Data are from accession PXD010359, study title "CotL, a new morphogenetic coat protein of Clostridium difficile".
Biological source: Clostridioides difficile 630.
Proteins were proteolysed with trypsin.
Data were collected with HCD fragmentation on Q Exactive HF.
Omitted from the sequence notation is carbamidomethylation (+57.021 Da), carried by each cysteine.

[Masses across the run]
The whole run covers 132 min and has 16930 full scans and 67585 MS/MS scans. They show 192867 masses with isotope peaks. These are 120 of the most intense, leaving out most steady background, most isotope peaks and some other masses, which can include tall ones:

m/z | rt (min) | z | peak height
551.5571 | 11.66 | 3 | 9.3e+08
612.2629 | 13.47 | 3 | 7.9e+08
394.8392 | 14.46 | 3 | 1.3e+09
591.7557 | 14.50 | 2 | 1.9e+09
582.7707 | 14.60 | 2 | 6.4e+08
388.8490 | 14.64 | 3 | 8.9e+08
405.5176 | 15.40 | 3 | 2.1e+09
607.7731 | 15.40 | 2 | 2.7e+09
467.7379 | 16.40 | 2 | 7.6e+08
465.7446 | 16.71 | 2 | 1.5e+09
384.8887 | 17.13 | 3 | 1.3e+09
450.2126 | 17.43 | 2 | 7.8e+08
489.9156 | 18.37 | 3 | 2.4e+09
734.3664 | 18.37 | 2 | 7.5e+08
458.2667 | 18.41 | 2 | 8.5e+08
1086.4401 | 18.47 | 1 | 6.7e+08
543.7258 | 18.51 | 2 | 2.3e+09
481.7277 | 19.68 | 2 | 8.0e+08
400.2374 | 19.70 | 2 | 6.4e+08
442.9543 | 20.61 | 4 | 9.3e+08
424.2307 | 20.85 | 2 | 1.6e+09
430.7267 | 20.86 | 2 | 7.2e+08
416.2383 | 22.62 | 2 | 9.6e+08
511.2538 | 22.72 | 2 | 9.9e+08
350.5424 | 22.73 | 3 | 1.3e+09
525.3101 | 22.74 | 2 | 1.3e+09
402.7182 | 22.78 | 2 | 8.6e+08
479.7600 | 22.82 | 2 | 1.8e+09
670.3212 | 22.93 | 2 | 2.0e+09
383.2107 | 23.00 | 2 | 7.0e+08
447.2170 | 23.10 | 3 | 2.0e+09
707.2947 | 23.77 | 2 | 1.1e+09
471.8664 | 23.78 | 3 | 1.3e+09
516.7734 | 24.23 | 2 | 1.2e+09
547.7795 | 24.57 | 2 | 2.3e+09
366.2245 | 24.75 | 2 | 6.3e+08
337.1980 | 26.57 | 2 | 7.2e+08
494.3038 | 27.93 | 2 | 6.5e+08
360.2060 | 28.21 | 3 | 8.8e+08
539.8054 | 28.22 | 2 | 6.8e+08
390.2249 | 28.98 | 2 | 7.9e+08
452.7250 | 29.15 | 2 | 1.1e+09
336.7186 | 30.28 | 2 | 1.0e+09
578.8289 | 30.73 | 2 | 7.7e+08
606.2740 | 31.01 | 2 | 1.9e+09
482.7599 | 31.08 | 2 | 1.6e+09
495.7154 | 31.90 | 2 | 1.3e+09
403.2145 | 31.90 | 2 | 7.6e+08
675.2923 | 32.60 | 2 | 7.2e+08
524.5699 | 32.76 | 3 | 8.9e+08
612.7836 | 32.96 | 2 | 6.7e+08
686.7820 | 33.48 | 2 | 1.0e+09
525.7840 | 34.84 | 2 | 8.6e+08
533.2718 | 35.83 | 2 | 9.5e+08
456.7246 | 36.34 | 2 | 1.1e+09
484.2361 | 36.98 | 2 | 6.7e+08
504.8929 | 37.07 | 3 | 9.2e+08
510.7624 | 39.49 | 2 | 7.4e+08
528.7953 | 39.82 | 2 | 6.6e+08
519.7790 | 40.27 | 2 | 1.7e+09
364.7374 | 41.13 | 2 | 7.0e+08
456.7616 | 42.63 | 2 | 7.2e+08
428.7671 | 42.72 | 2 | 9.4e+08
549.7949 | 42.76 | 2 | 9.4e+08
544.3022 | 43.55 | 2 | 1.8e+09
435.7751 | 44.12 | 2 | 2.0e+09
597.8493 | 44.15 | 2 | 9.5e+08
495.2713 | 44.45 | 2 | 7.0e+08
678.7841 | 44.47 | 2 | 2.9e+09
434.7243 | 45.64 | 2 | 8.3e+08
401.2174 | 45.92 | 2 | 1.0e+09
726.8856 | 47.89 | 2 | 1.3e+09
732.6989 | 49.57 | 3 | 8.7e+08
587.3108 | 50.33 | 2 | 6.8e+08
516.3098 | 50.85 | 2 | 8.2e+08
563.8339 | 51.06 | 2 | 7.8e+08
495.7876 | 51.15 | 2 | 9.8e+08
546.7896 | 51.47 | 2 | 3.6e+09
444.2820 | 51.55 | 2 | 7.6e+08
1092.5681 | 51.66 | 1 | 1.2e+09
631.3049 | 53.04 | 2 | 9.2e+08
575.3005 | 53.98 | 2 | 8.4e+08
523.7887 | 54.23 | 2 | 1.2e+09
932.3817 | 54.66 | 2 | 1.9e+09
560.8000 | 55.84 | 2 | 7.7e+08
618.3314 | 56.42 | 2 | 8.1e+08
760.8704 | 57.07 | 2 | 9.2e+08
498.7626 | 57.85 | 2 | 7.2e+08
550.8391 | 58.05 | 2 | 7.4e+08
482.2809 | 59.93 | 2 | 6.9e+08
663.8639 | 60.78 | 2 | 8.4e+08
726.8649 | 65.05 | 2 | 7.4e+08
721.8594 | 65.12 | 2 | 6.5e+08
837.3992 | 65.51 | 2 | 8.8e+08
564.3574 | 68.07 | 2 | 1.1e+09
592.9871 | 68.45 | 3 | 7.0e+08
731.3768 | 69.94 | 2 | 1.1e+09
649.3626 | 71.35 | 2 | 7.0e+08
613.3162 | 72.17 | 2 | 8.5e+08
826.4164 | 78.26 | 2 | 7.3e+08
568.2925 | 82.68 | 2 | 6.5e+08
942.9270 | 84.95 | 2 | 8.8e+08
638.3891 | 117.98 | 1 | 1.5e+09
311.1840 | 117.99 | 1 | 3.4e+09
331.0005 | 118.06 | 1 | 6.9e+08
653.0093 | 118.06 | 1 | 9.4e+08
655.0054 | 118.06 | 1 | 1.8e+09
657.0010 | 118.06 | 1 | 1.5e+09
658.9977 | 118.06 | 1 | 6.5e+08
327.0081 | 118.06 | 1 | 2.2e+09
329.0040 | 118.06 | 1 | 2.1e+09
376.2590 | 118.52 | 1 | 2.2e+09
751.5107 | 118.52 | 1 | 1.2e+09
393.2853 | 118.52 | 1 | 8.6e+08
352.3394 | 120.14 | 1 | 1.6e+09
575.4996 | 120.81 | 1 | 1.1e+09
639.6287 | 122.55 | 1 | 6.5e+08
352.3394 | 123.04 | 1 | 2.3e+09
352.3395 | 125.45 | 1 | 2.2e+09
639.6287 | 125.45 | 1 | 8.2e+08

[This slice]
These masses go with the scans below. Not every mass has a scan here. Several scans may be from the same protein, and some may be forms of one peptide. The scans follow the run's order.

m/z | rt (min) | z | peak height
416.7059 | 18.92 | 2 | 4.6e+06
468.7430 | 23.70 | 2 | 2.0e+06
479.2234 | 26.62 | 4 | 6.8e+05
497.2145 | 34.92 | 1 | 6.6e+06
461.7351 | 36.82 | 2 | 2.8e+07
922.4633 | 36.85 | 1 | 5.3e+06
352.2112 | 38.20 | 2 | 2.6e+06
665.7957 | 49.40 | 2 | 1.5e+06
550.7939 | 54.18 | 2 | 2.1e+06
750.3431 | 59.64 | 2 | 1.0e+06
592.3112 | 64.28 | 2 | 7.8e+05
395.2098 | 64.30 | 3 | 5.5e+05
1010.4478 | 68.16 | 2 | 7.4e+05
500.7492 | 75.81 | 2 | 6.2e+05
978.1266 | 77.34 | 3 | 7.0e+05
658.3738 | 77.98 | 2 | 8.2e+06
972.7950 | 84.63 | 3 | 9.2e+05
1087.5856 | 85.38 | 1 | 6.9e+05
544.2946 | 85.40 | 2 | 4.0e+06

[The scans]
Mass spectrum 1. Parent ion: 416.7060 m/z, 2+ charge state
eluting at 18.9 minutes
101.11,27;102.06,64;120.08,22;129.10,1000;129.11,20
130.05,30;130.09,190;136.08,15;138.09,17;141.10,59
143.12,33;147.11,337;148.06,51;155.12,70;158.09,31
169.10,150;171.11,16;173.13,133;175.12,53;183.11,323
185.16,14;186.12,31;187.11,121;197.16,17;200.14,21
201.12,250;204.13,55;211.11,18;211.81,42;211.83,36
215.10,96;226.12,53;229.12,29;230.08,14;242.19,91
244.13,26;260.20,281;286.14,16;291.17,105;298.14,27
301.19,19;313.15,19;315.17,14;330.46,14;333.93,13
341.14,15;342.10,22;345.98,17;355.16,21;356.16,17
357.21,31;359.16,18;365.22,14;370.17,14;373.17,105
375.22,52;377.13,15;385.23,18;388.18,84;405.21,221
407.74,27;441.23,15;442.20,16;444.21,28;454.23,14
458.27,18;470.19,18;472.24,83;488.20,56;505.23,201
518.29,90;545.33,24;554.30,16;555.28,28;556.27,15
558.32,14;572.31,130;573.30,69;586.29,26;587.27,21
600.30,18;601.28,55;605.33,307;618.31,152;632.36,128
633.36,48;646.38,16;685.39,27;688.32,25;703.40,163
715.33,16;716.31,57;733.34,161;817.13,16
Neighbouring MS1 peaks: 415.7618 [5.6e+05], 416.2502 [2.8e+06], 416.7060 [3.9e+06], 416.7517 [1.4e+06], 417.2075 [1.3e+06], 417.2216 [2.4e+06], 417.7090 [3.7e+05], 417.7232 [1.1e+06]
Assignment: VDIKDNE [strong]
Explained peaks:
505.23: y4
733.34: y6
618.31: y5
187.11: a2
215.10: b2
102.06: imm E
716.31: y6-NH3
488.20: y4-NH3
601.28: y5-NH3
148.06: y1
130.05: y1-H2O
101.11: imm K
600.30: y5-H2O
715.33: y6-H2O
377.13: y3
Apparently also in the isolation window: KASGIDLK, charge 2, m/z 416.25; its peaks: y1 147.11, b2 200.14, y2 260.20, y3 375.22, y5 545.33, b6 572.31, y6 632.36, b7 685.39, y7 703.40

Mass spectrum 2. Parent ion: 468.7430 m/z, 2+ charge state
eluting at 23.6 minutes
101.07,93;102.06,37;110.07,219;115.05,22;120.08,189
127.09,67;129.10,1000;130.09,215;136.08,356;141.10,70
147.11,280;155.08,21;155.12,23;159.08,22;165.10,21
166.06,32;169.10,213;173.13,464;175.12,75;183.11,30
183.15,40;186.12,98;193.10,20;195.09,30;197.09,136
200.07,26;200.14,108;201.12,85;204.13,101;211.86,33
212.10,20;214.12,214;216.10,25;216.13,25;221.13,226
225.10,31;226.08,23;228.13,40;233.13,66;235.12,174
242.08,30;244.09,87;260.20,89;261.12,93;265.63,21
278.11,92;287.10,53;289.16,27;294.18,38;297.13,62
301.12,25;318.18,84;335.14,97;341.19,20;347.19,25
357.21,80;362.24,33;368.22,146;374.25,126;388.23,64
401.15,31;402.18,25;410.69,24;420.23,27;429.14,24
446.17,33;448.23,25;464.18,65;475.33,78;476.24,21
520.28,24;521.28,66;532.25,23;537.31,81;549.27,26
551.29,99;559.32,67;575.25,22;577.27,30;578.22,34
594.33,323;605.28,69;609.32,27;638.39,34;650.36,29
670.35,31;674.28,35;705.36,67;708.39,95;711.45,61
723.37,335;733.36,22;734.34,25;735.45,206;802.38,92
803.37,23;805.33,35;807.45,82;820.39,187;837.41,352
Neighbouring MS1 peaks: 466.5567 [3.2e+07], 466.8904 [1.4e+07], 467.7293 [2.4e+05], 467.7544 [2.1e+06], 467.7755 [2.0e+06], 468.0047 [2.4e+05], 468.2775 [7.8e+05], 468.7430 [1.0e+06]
Assignment: VNEGYNIK [very strong]
Explained peaks:
129.10: y1-H2O
136.08: imm Y
837.41: y7
723.37: y6
594.33: y5
147.11: y1
130.09: y1-NH3
214.12: b2
820.39: y7-NH3
197.09: b2-NH3
374.25: y3
186.12: a2
335.14: internal GYN
260.20: y2
537.31: y4
357.21: y3-NH3
705.36: y6-H2O
464.18: internal NEGY
102.06: imm E
301.12: internal NEG
520.28: y4-NH3
410.69: y7-NH3(2+)

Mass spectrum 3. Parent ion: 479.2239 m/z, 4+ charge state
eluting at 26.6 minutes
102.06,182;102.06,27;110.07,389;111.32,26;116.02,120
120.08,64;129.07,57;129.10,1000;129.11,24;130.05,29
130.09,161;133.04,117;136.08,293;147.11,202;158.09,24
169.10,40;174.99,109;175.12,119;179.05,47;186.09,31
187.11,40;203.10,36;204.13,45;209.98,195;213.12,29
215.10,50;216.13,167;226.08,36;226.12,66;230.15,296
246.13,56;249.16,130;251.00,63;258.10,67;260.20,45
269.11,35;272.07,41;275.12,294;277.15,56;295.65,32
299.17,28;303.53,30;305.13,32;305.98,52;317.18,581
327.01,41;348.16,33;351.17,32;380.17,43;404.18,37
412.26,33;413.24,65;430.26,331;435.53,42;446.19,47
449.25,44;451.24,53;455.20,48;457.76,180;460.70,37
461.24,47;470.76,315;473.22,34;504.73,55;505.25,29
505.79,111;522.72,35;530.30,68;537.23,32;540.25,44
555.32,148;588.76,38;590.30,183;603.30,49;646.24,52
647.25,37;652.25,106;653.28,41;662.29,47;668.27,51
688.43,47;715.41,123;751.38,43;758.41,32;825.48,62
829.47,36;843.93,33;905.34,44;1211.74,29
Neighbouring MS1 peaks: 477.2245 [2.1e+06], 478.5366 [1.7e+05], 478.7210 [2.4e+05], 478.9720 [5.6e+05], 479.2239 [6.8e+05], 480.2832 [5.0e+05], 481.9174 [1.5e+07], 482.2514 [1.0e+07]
Assignment: not identified

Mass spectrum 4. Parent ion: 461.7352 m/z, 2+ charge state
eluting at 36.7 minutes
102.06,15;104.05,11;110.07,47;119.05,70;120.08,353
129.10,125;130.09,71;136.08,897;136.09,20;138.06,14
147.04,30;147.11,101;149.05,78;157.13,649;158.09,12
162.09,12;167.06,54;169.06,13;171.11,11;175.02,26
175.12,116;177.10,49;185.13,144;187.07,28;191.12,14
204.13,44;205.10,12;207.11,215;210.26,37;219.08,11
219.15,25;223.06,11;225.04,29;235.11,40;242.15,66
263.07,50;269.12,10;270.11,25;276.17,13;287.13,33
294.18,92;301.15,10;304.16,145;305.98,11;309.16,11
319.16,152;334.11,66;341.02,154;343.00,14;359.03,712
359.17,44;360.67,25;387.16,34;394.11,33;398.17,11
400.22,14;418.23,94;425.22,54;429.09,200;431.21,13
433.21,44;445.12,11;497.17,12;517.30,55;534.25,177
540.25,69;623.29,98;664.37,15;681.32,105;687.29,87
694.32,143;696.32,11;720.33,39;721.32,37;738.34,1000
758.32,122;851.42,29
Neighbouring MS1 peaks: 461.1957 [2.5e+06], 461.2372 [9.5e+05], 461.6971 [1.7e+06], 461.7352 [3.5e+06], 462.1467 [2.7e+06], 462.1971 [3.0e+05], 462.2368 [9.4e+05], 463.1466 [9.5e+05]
Assignment: ALGFTEER [very strong]
Explained peaks:
738.34: y6
157.13: a2
120.08: imm F
534.25: y4
304.16: y2
185.13: b2
175.12: y1
681.32: y5
242.15: b3
433.21: y3
720.33: y6-H2O
721.32: y6-NH3
287.13: y2-NH3
851.42: y7
360.67: y6-H2O(2+)
102.06: imm E
158.09: y1-NH3
Apparently also in the isolation window: YAM(+15.99)DMFK, charge 2, m/z 461.20; its peaks: y1 147.11, b2 235.11, y2 294.18, y3 425.22, b4 497.17, y4 540.25, y5 687.29, y6 758.32

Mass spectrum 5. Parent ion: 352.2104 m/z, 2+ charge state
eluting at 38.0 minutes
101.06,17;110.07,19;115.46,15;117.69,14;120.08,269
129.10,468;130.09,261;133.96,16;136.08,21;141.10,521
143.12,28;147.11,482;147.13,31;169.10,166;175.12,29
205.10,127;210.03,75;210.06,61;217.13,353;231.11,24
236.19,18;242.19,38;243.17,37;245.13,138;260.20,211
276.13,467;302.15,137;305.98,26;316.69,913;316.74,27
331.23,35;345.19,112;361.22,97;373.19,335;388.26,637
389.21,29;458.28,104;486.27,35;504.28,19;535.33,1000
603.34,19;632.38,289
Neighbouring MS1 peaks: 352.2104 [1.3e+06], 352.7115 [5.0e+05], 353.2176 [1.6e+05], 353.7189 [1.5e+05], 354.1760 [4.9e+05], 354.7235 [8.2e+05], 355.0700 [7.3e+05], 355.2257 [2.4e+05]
Assignment: APFGALK [very strong]
Explained peaks:
535.33: y5
316.69: y6(2+)
388.26: y4
141.10: a2
147.11: y1
129.10: y1-H2O
276.13: internal FGA
217.13: internal PF-CO
373.19: b4
632.38: y6
120.08: imm F
130.09: y1-NH3
260.20: y2
169.10: b2
245.13: internal PF
302.15: internal PFG
205.10: internal FG
345.19: a4
242.19: y2-H2O
243.17: y2-NH3
486.27: internal PFGAL
331.23: y3

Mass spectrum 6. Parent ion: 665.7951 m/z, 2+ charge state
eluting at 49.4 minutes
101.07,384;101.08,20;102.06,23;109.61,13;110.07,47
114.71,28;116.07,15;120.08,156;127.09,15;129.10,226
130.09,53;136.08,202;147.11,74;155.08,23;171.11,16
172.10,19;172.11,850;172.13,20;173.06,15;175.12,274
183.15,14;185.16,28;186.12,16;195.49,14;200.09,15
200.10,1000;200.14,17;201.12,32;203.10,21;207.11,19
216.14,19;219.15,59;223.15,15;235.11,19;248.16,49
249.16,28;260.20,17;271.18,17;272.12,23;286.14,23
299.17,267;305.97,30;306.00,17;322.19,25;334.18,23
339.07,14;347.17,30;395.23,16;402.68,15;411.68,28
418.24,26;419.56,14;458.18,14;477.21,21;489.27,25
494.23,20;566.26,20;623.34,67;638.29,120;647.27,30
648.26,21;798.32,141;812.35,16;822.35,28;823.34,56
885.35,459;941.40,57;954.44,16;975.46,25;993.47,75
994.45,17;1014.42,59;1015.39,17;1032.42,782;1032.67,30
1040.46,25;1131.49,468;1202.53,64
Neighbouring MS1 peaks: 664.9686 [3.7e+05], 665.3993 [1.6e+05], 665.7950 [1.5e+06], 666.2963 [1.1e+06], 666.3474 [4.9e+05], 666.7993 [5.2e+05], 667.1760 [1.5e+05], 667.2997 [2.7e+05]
Assignment: unidentified

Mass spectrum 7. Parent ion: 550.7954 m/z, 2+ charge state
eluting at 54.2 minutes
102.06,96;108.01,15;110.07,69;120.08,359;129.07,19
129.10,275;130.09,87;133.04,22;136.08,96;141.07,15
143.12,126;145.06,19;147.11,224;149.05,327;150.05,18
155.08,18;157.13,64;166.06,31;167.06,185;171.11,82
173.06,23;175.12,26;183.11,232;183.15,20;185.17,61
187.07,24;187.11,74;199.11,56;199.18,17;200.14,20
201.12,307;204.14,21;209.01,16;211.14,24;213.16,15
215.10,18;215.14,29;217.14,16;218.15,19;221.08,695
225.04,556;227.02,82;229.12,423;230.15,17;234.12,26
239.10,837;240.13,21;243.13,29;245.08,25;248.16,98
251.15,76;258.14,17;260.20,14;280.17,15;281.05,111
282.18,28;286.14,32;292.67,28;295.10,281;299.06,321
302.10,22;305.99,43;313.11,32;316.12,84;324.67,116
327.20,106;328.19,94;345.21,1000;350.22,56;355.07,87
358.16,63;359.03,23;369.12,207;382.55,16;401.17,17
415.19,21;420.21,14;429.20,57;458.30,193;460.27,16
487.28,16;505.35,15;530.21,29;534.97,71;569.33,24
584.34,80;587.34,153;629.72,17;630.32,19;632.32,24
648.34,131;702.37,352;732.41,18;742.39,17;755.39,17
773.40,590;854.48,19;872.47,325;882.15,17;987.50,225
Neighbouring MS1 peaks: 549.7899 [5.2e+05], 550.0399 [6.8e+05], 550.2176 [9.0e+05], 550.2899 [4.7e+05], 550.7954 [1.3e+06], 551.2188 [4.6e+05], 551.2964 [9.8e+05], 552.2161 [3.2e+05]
Assignment: LDVADELPTK [very strong]
Explained peaks:
345.21: y3
773.40: y7
229.12: b2
702.37: y6
872.47: y8
201.12: a2
129.10: y1-H2O
987.50: y9
147.11: y1
458.30: y4
587.34: y5
327.20: y3-H2O
248.16: y2
102.06: imm E
328.19: b3
130.09: y1-NH3
316.12: internal ADE
358.16: internal DEL
429.20: internal ADEL
286.14: internal DVA
569.33: y5-H2O
401.17: internal DVAD
755.39: y7-H2O
230.15: y2-H2O

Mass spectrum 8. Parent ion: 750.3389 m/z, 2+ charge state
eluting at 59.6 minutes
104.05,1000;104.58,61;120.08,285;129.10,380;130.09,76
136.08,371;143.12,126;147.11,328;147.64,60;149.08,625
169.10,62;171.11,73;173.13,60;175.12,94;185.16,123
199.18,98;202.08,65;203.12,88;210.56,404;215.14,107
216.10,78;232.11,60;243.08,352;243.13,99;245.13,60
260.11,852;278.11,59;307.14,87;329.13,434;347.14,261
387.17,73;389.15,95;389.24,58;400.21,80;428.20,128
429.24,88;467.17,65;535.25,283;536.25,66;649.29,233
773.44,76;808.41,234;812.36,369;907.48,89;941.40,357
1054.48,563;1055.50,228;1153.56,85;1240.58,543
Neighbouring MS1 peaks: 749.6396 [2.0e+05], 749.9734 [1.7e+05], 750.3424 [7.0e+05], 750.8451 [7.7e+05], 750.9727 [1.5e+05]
Assignment: MQSVIEYNSWDK [strong]
Explained peaks:
104.05: imm M
260.11: b2
1054.48: y8
1240.58: y10
329.13: b3-H2O
129.10: y1-H2O
136.08: imm Y
812.36: y6
941.40: y7
243.08: b2-NH3
147.11: y1
535.25: y4
347.14: b3
649.29: y5
428.20: b4-H2O
215.14: internal IE-CO
243.13: internal IE
389.15: internal SWD
429.24: internal SVIE
1153.56: y9
216.10: internal QS
130.09: y1-NH3
202.08: internal NS
232.11: a2
278.11: internal YN

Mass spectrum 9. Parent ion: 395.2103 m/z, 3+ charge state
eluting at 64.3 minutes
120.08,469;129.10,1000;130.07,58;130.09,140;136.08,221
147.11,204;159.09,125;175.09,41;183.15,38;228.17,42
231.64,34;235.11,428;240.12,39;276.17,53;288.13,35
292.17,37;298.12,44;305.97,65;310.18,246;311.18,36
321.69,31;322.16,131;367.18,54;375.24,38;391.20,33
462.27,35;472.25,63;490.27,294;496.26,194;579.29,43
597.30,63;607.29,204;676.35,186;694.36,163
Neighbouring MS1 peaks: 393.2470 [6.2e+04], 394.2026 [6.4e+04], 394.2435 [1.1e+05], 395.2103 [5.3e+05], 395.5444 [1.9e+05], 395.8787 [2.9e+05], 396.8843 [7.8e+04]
Assignment: DFKVPTWYK [very strong]
Explained peaks:
129.10: y1-H2O
120.08: imm F
235.11: a2
490.27: b4
310.18: y2
136.08: imm Y
147.11: y1
496.26: y3
676.35: y5-H2O
694.36: y5
130.09: y1-NH3
159.09: imm W
597.30: y4
472.25: b4-H2O
276.17: internal FK
579.29: y4-H2O
228.17: internal KV
240.12: y3-NH3(2+)
375.24: internal FKV
292.17: y2-H2O
288.13: internal TW
462.27: a4
391.20: b3

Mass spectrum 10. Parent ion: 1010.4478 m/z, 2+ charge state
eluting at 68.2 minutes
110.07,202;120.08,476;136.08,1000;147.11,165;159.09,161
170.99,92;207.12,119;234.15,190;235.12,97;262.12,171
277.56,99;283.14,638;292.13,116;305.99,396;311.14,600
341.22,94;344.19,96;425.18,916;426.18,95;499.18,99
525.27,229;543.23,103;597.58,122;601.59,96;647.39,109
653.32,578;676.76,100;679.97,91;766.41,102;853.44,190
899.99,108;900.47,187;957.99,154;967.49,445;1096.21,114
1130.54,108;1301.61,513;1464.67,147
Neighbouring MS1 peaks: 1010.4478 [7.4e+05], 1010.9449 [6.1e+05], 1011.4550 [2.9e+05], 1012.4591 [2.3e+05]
Assignment: YFNMYGNYNSLGAYQSK [very strong]
Explained peaks:
136.08: imm Y
425.18: b3
283.14: a2
311.14: b2
653.32: y6
1301.61: y12
120.08: imm F
967.49: y9
525.27: y4
853.44: y8
234.15: y2
262.12: internal FN
147.11: y1
1464.67: y13
292.13: internal YQ
1130.54: y10
766.41: y7
344.19: y3-H2O

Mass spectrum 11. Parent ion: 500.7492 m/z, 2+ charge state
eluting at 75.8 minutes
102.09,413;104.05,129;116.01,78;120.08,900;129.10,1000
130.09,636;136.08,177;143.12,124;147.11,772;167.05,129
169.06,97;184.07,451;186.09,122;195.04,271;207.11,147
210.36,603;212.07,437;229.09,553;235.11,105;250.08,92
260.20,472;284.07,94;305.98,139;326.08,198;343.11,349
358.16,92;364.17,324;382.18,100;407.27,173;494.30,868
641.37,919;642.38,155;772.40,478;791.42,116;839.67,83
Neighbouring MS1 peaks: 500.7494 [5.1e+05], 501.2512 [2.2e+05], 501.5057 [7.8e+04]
Assignment: NNMFSFLK [very strong]
Explained peaks:
129.10: y1-H2O
641.37: y5
120.08: imm F
494.30: y4
147.11: y1
130.09: y1-NH3
229.09: b2
260.20: y2
212.07: b2-NH3
343.11: b3-NH3
364.17: internal FSF-H2O
407.27: y3
207.11: internal FS-CO
104.05: imm M
235.11: internal FS
382.18: internal FSF

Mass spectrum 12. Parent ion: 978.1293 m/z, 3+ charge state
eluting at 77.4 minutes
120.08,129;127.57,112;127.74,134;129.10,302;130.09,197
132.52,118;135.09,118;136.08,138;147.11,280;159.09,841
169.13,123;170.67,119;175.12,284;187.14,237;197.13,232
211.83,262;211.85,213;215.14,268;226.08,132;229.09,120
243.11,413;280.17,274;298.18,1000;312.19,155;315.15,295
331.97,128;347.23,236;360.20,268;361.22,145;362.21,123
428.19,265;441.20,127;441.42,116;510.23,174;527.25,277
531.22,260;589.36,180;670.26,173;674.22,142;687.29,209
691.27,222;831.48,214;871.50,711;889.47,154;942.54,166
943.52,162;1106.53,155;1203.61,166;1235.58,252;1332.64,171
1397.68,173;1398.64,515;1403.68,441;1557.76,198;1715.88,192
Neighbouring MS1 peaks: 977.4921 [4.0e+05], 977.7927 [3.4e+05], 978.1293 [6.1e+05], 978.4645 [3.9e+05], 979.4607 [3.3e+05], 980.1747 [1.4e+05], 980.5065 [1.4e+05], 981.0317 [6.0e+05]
Assignment: NQNAVCPM(+15.99)TNAPTLAEDEQLEELSIK at M+1 [strong]
Explained peaks:
1403.68: y12
243.11: b2
129.10: y1-H2O
147.11: y1
527.25: b5
428.19: b4
531.22: internal PM(+15.99)TNA
347.23: y3
831.48: y7
687.29: b6
130.09: y1-NH3
589.36: y5
510.23: b5-NH3
670.26: b6-NH3
1332.64: y11
1203.61: y10
312.19: internal PTL
226.08: b2-NH3

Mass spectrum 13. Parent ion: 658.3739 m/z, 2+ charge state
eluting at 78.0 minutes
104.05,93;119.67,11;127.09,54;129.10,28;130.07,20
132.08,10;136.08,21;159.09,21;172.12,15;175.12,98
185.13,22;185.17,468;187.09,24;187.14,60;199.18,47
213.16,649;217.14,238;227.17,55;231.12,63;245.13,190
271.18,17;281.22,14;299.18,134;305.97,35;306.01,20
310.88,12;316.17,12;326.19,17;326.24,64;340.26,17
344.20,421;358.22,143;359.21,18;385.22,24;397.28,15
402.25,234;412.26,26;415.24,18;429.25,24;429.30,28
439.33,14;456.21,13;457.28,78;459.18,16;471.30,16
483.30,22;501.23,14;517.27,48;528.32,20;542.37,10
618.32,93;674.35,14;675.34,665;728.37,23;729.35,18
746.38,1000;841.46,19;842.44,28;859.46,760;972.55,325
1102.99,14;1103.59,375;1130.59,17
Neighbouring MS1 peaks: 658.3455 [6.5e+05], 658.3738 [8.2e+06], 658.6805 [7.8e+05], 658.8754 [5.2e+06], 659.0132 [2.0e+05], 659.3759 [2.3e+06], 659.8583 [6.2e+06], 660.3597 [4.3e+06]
Assignment: LVMLLAGTDNIR [very strong]
Explained peaks:
746.38: y7
859.46: y8
675.34: y6
213.16: b2
185.17: a2
344.20: b3
1103.59: y10
972.55: y9
217.14: internal ML-CO
402.25: y3
245.13: internal ML
358.22: internal MLL
175.12: y1
618.32: y5
104.05: imm M
457.28: b4
231.12: internal VM
227.17: internal LL
517.27: y4
199.18: internal LL-CO
842.44: y8-NH3
385.22: y3-NH3
728.37: y7-H2O
185.13: internal LA
841.46: y8-H2O
729.35: y7-NH3
326.19: b3-H2O

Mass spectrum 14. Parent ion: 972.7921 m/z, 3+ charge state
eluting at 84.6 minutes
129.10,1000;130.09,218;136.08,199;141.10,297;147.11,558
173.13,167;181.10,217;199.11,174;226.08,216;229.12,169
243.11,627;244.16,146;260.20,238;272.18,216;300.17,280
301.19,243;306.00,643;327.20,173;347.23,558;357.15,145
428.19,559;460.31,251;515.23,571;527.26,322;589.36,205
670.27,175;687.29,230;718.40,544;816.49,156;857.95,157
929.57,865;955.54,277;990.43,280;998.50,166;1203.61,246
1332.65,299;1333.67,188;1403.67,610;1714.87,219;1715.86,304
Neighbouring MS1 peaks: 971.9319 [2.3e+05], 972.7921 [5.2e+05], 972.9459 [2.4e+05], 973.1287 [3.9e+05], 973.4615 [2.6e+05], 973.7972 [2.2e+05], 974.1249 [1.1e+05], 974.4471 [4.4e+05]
Assignment: NQNAVCPMTN(+0.98)APTLAEDEQLEELSIK [moderate]; alternatively NQNAVCPMTNAPTLAEDEQLEELSIK at M+1 [very weak]
Deamidation and a 13C precursor both add about 1 Da.
Explained peaks for the leading candidate:
129.10: y1-H2O
243.11: b2
1403.67: y12
428.19: b4
147.11: y1
347.23: y3
718.40: y6
527.26: b5
1715.86: y15 iso1
1332.65: y11
460.31: y4
1203.61: y10
260.20: y2
687.29: b6
1714.87: y15
130.09: y1-NH3
181.10: internal PT-H2O
226.08: b2-NH3
589.36: y5
670.27: b6-NH3
199.11: internal PT
857.95: y15(2+)
357.15: b3

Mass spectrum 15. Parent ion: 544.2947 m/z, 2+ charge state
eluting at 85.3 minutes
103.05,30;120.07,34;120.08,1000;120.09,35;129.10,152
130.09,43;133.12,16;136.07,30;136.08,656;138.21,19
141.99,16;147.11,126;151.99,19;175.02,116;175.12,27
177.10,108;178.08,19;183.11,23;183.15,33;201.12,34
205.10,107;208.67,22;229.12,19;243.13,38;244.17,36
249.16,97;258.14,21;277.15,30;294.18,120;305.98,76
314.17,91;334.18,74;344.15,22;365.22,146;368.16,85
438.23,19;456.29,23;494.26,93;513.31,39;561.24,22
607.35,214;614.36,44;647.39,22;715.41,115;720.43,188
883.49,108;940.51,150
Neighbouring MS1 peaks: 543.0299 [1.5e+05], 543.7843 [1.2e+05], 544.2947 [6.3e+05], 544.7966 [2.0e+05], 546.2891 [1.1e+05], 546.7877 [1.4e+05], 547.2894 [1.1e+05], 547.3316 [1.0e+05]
Assignment: FGYLLEAFK [very strong]
Explained peaks:
120.08: imm F
136.08: imm Y
607.35: y5
720.43: y6
129.10: y1-H2O
940.51: y8
365.22: y3
147.11: y1
294.18: y2
177.10: a2
883.49: y7
205.10: b2
494.26: y4
314.17: internal LEA
368.16: b3
334.18: internal GYL
130.09: y1-NH3
243.13: internal LE
277.15: y2-NH3

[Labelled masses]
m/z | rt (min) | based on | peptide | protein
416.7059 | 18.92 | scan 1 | VDIKDNE | aspS
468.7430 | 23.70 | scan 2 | VNEGYNIK | Alpha-amylase (Q18A77)
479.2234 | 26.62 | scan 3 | unknown | -
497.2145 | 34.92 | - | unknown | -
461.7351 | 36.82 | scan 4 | ALGFTEER | aspS
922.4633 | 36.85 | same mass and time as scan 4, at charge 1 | ALGFTEER | aspS
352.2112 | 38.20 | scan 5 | APFGALK | Alpha-amylase (Q18A77)
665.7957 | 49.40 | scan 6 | unknown | -
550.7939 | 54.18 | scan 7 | LDVADELPTK | Alpha-amylase (Q18A77)
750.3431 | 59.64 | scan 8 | MQSVIEYNSWDK | Alpha-amylase (Q18A77)
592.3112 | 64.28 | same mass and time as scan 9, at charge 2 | DFKVPTWYK | Alpha-amylase (Q18A77)
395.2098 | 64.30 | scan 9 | DFKVPTWYK | Alpha-amylase (Q18A77)
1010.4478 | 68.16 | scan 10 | YFNMYGNYNSLGAYQSK | Alpha-amylase (Q18A77)
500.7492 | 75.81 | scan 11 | NNMFSFLK | Alpha-amylase (Q18A77)
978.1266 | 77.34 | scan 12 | NQNAVCPM(+15.99)TNAPTLAEDEQLEELSIK at M+1 | aspS
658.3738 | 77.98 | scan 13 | LVMLLAGTDNIR | aspS
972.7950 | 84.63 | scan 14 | NQNAVCPMTN(+0.98)APTLAEDEQLEELSIK (uncertain) | aspS
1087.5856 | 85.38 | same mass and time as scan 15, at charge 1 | FGYLLEAFK | aspS
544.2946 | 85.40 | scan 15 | FGYLLEAFK | aspS

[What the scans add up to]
- Scans 1, 4, 12, 13, 14 and 15: 5 peptides of Aspartate--tRNA ligase (aspS, Q183H4). These scans cover residues 508-515, 520-528, 544-555 and 563-595 of its 595 residues.
- Scans 2, 5, 7, 8, 9, 10 and 11: 7 peptides of Alpha-amylase (CD630_08860, Q18A77). These scans cover residues 1-12, 16-22, 33-40, 129-137, 274-290, 351-360 and 414-421 of its 621 residues.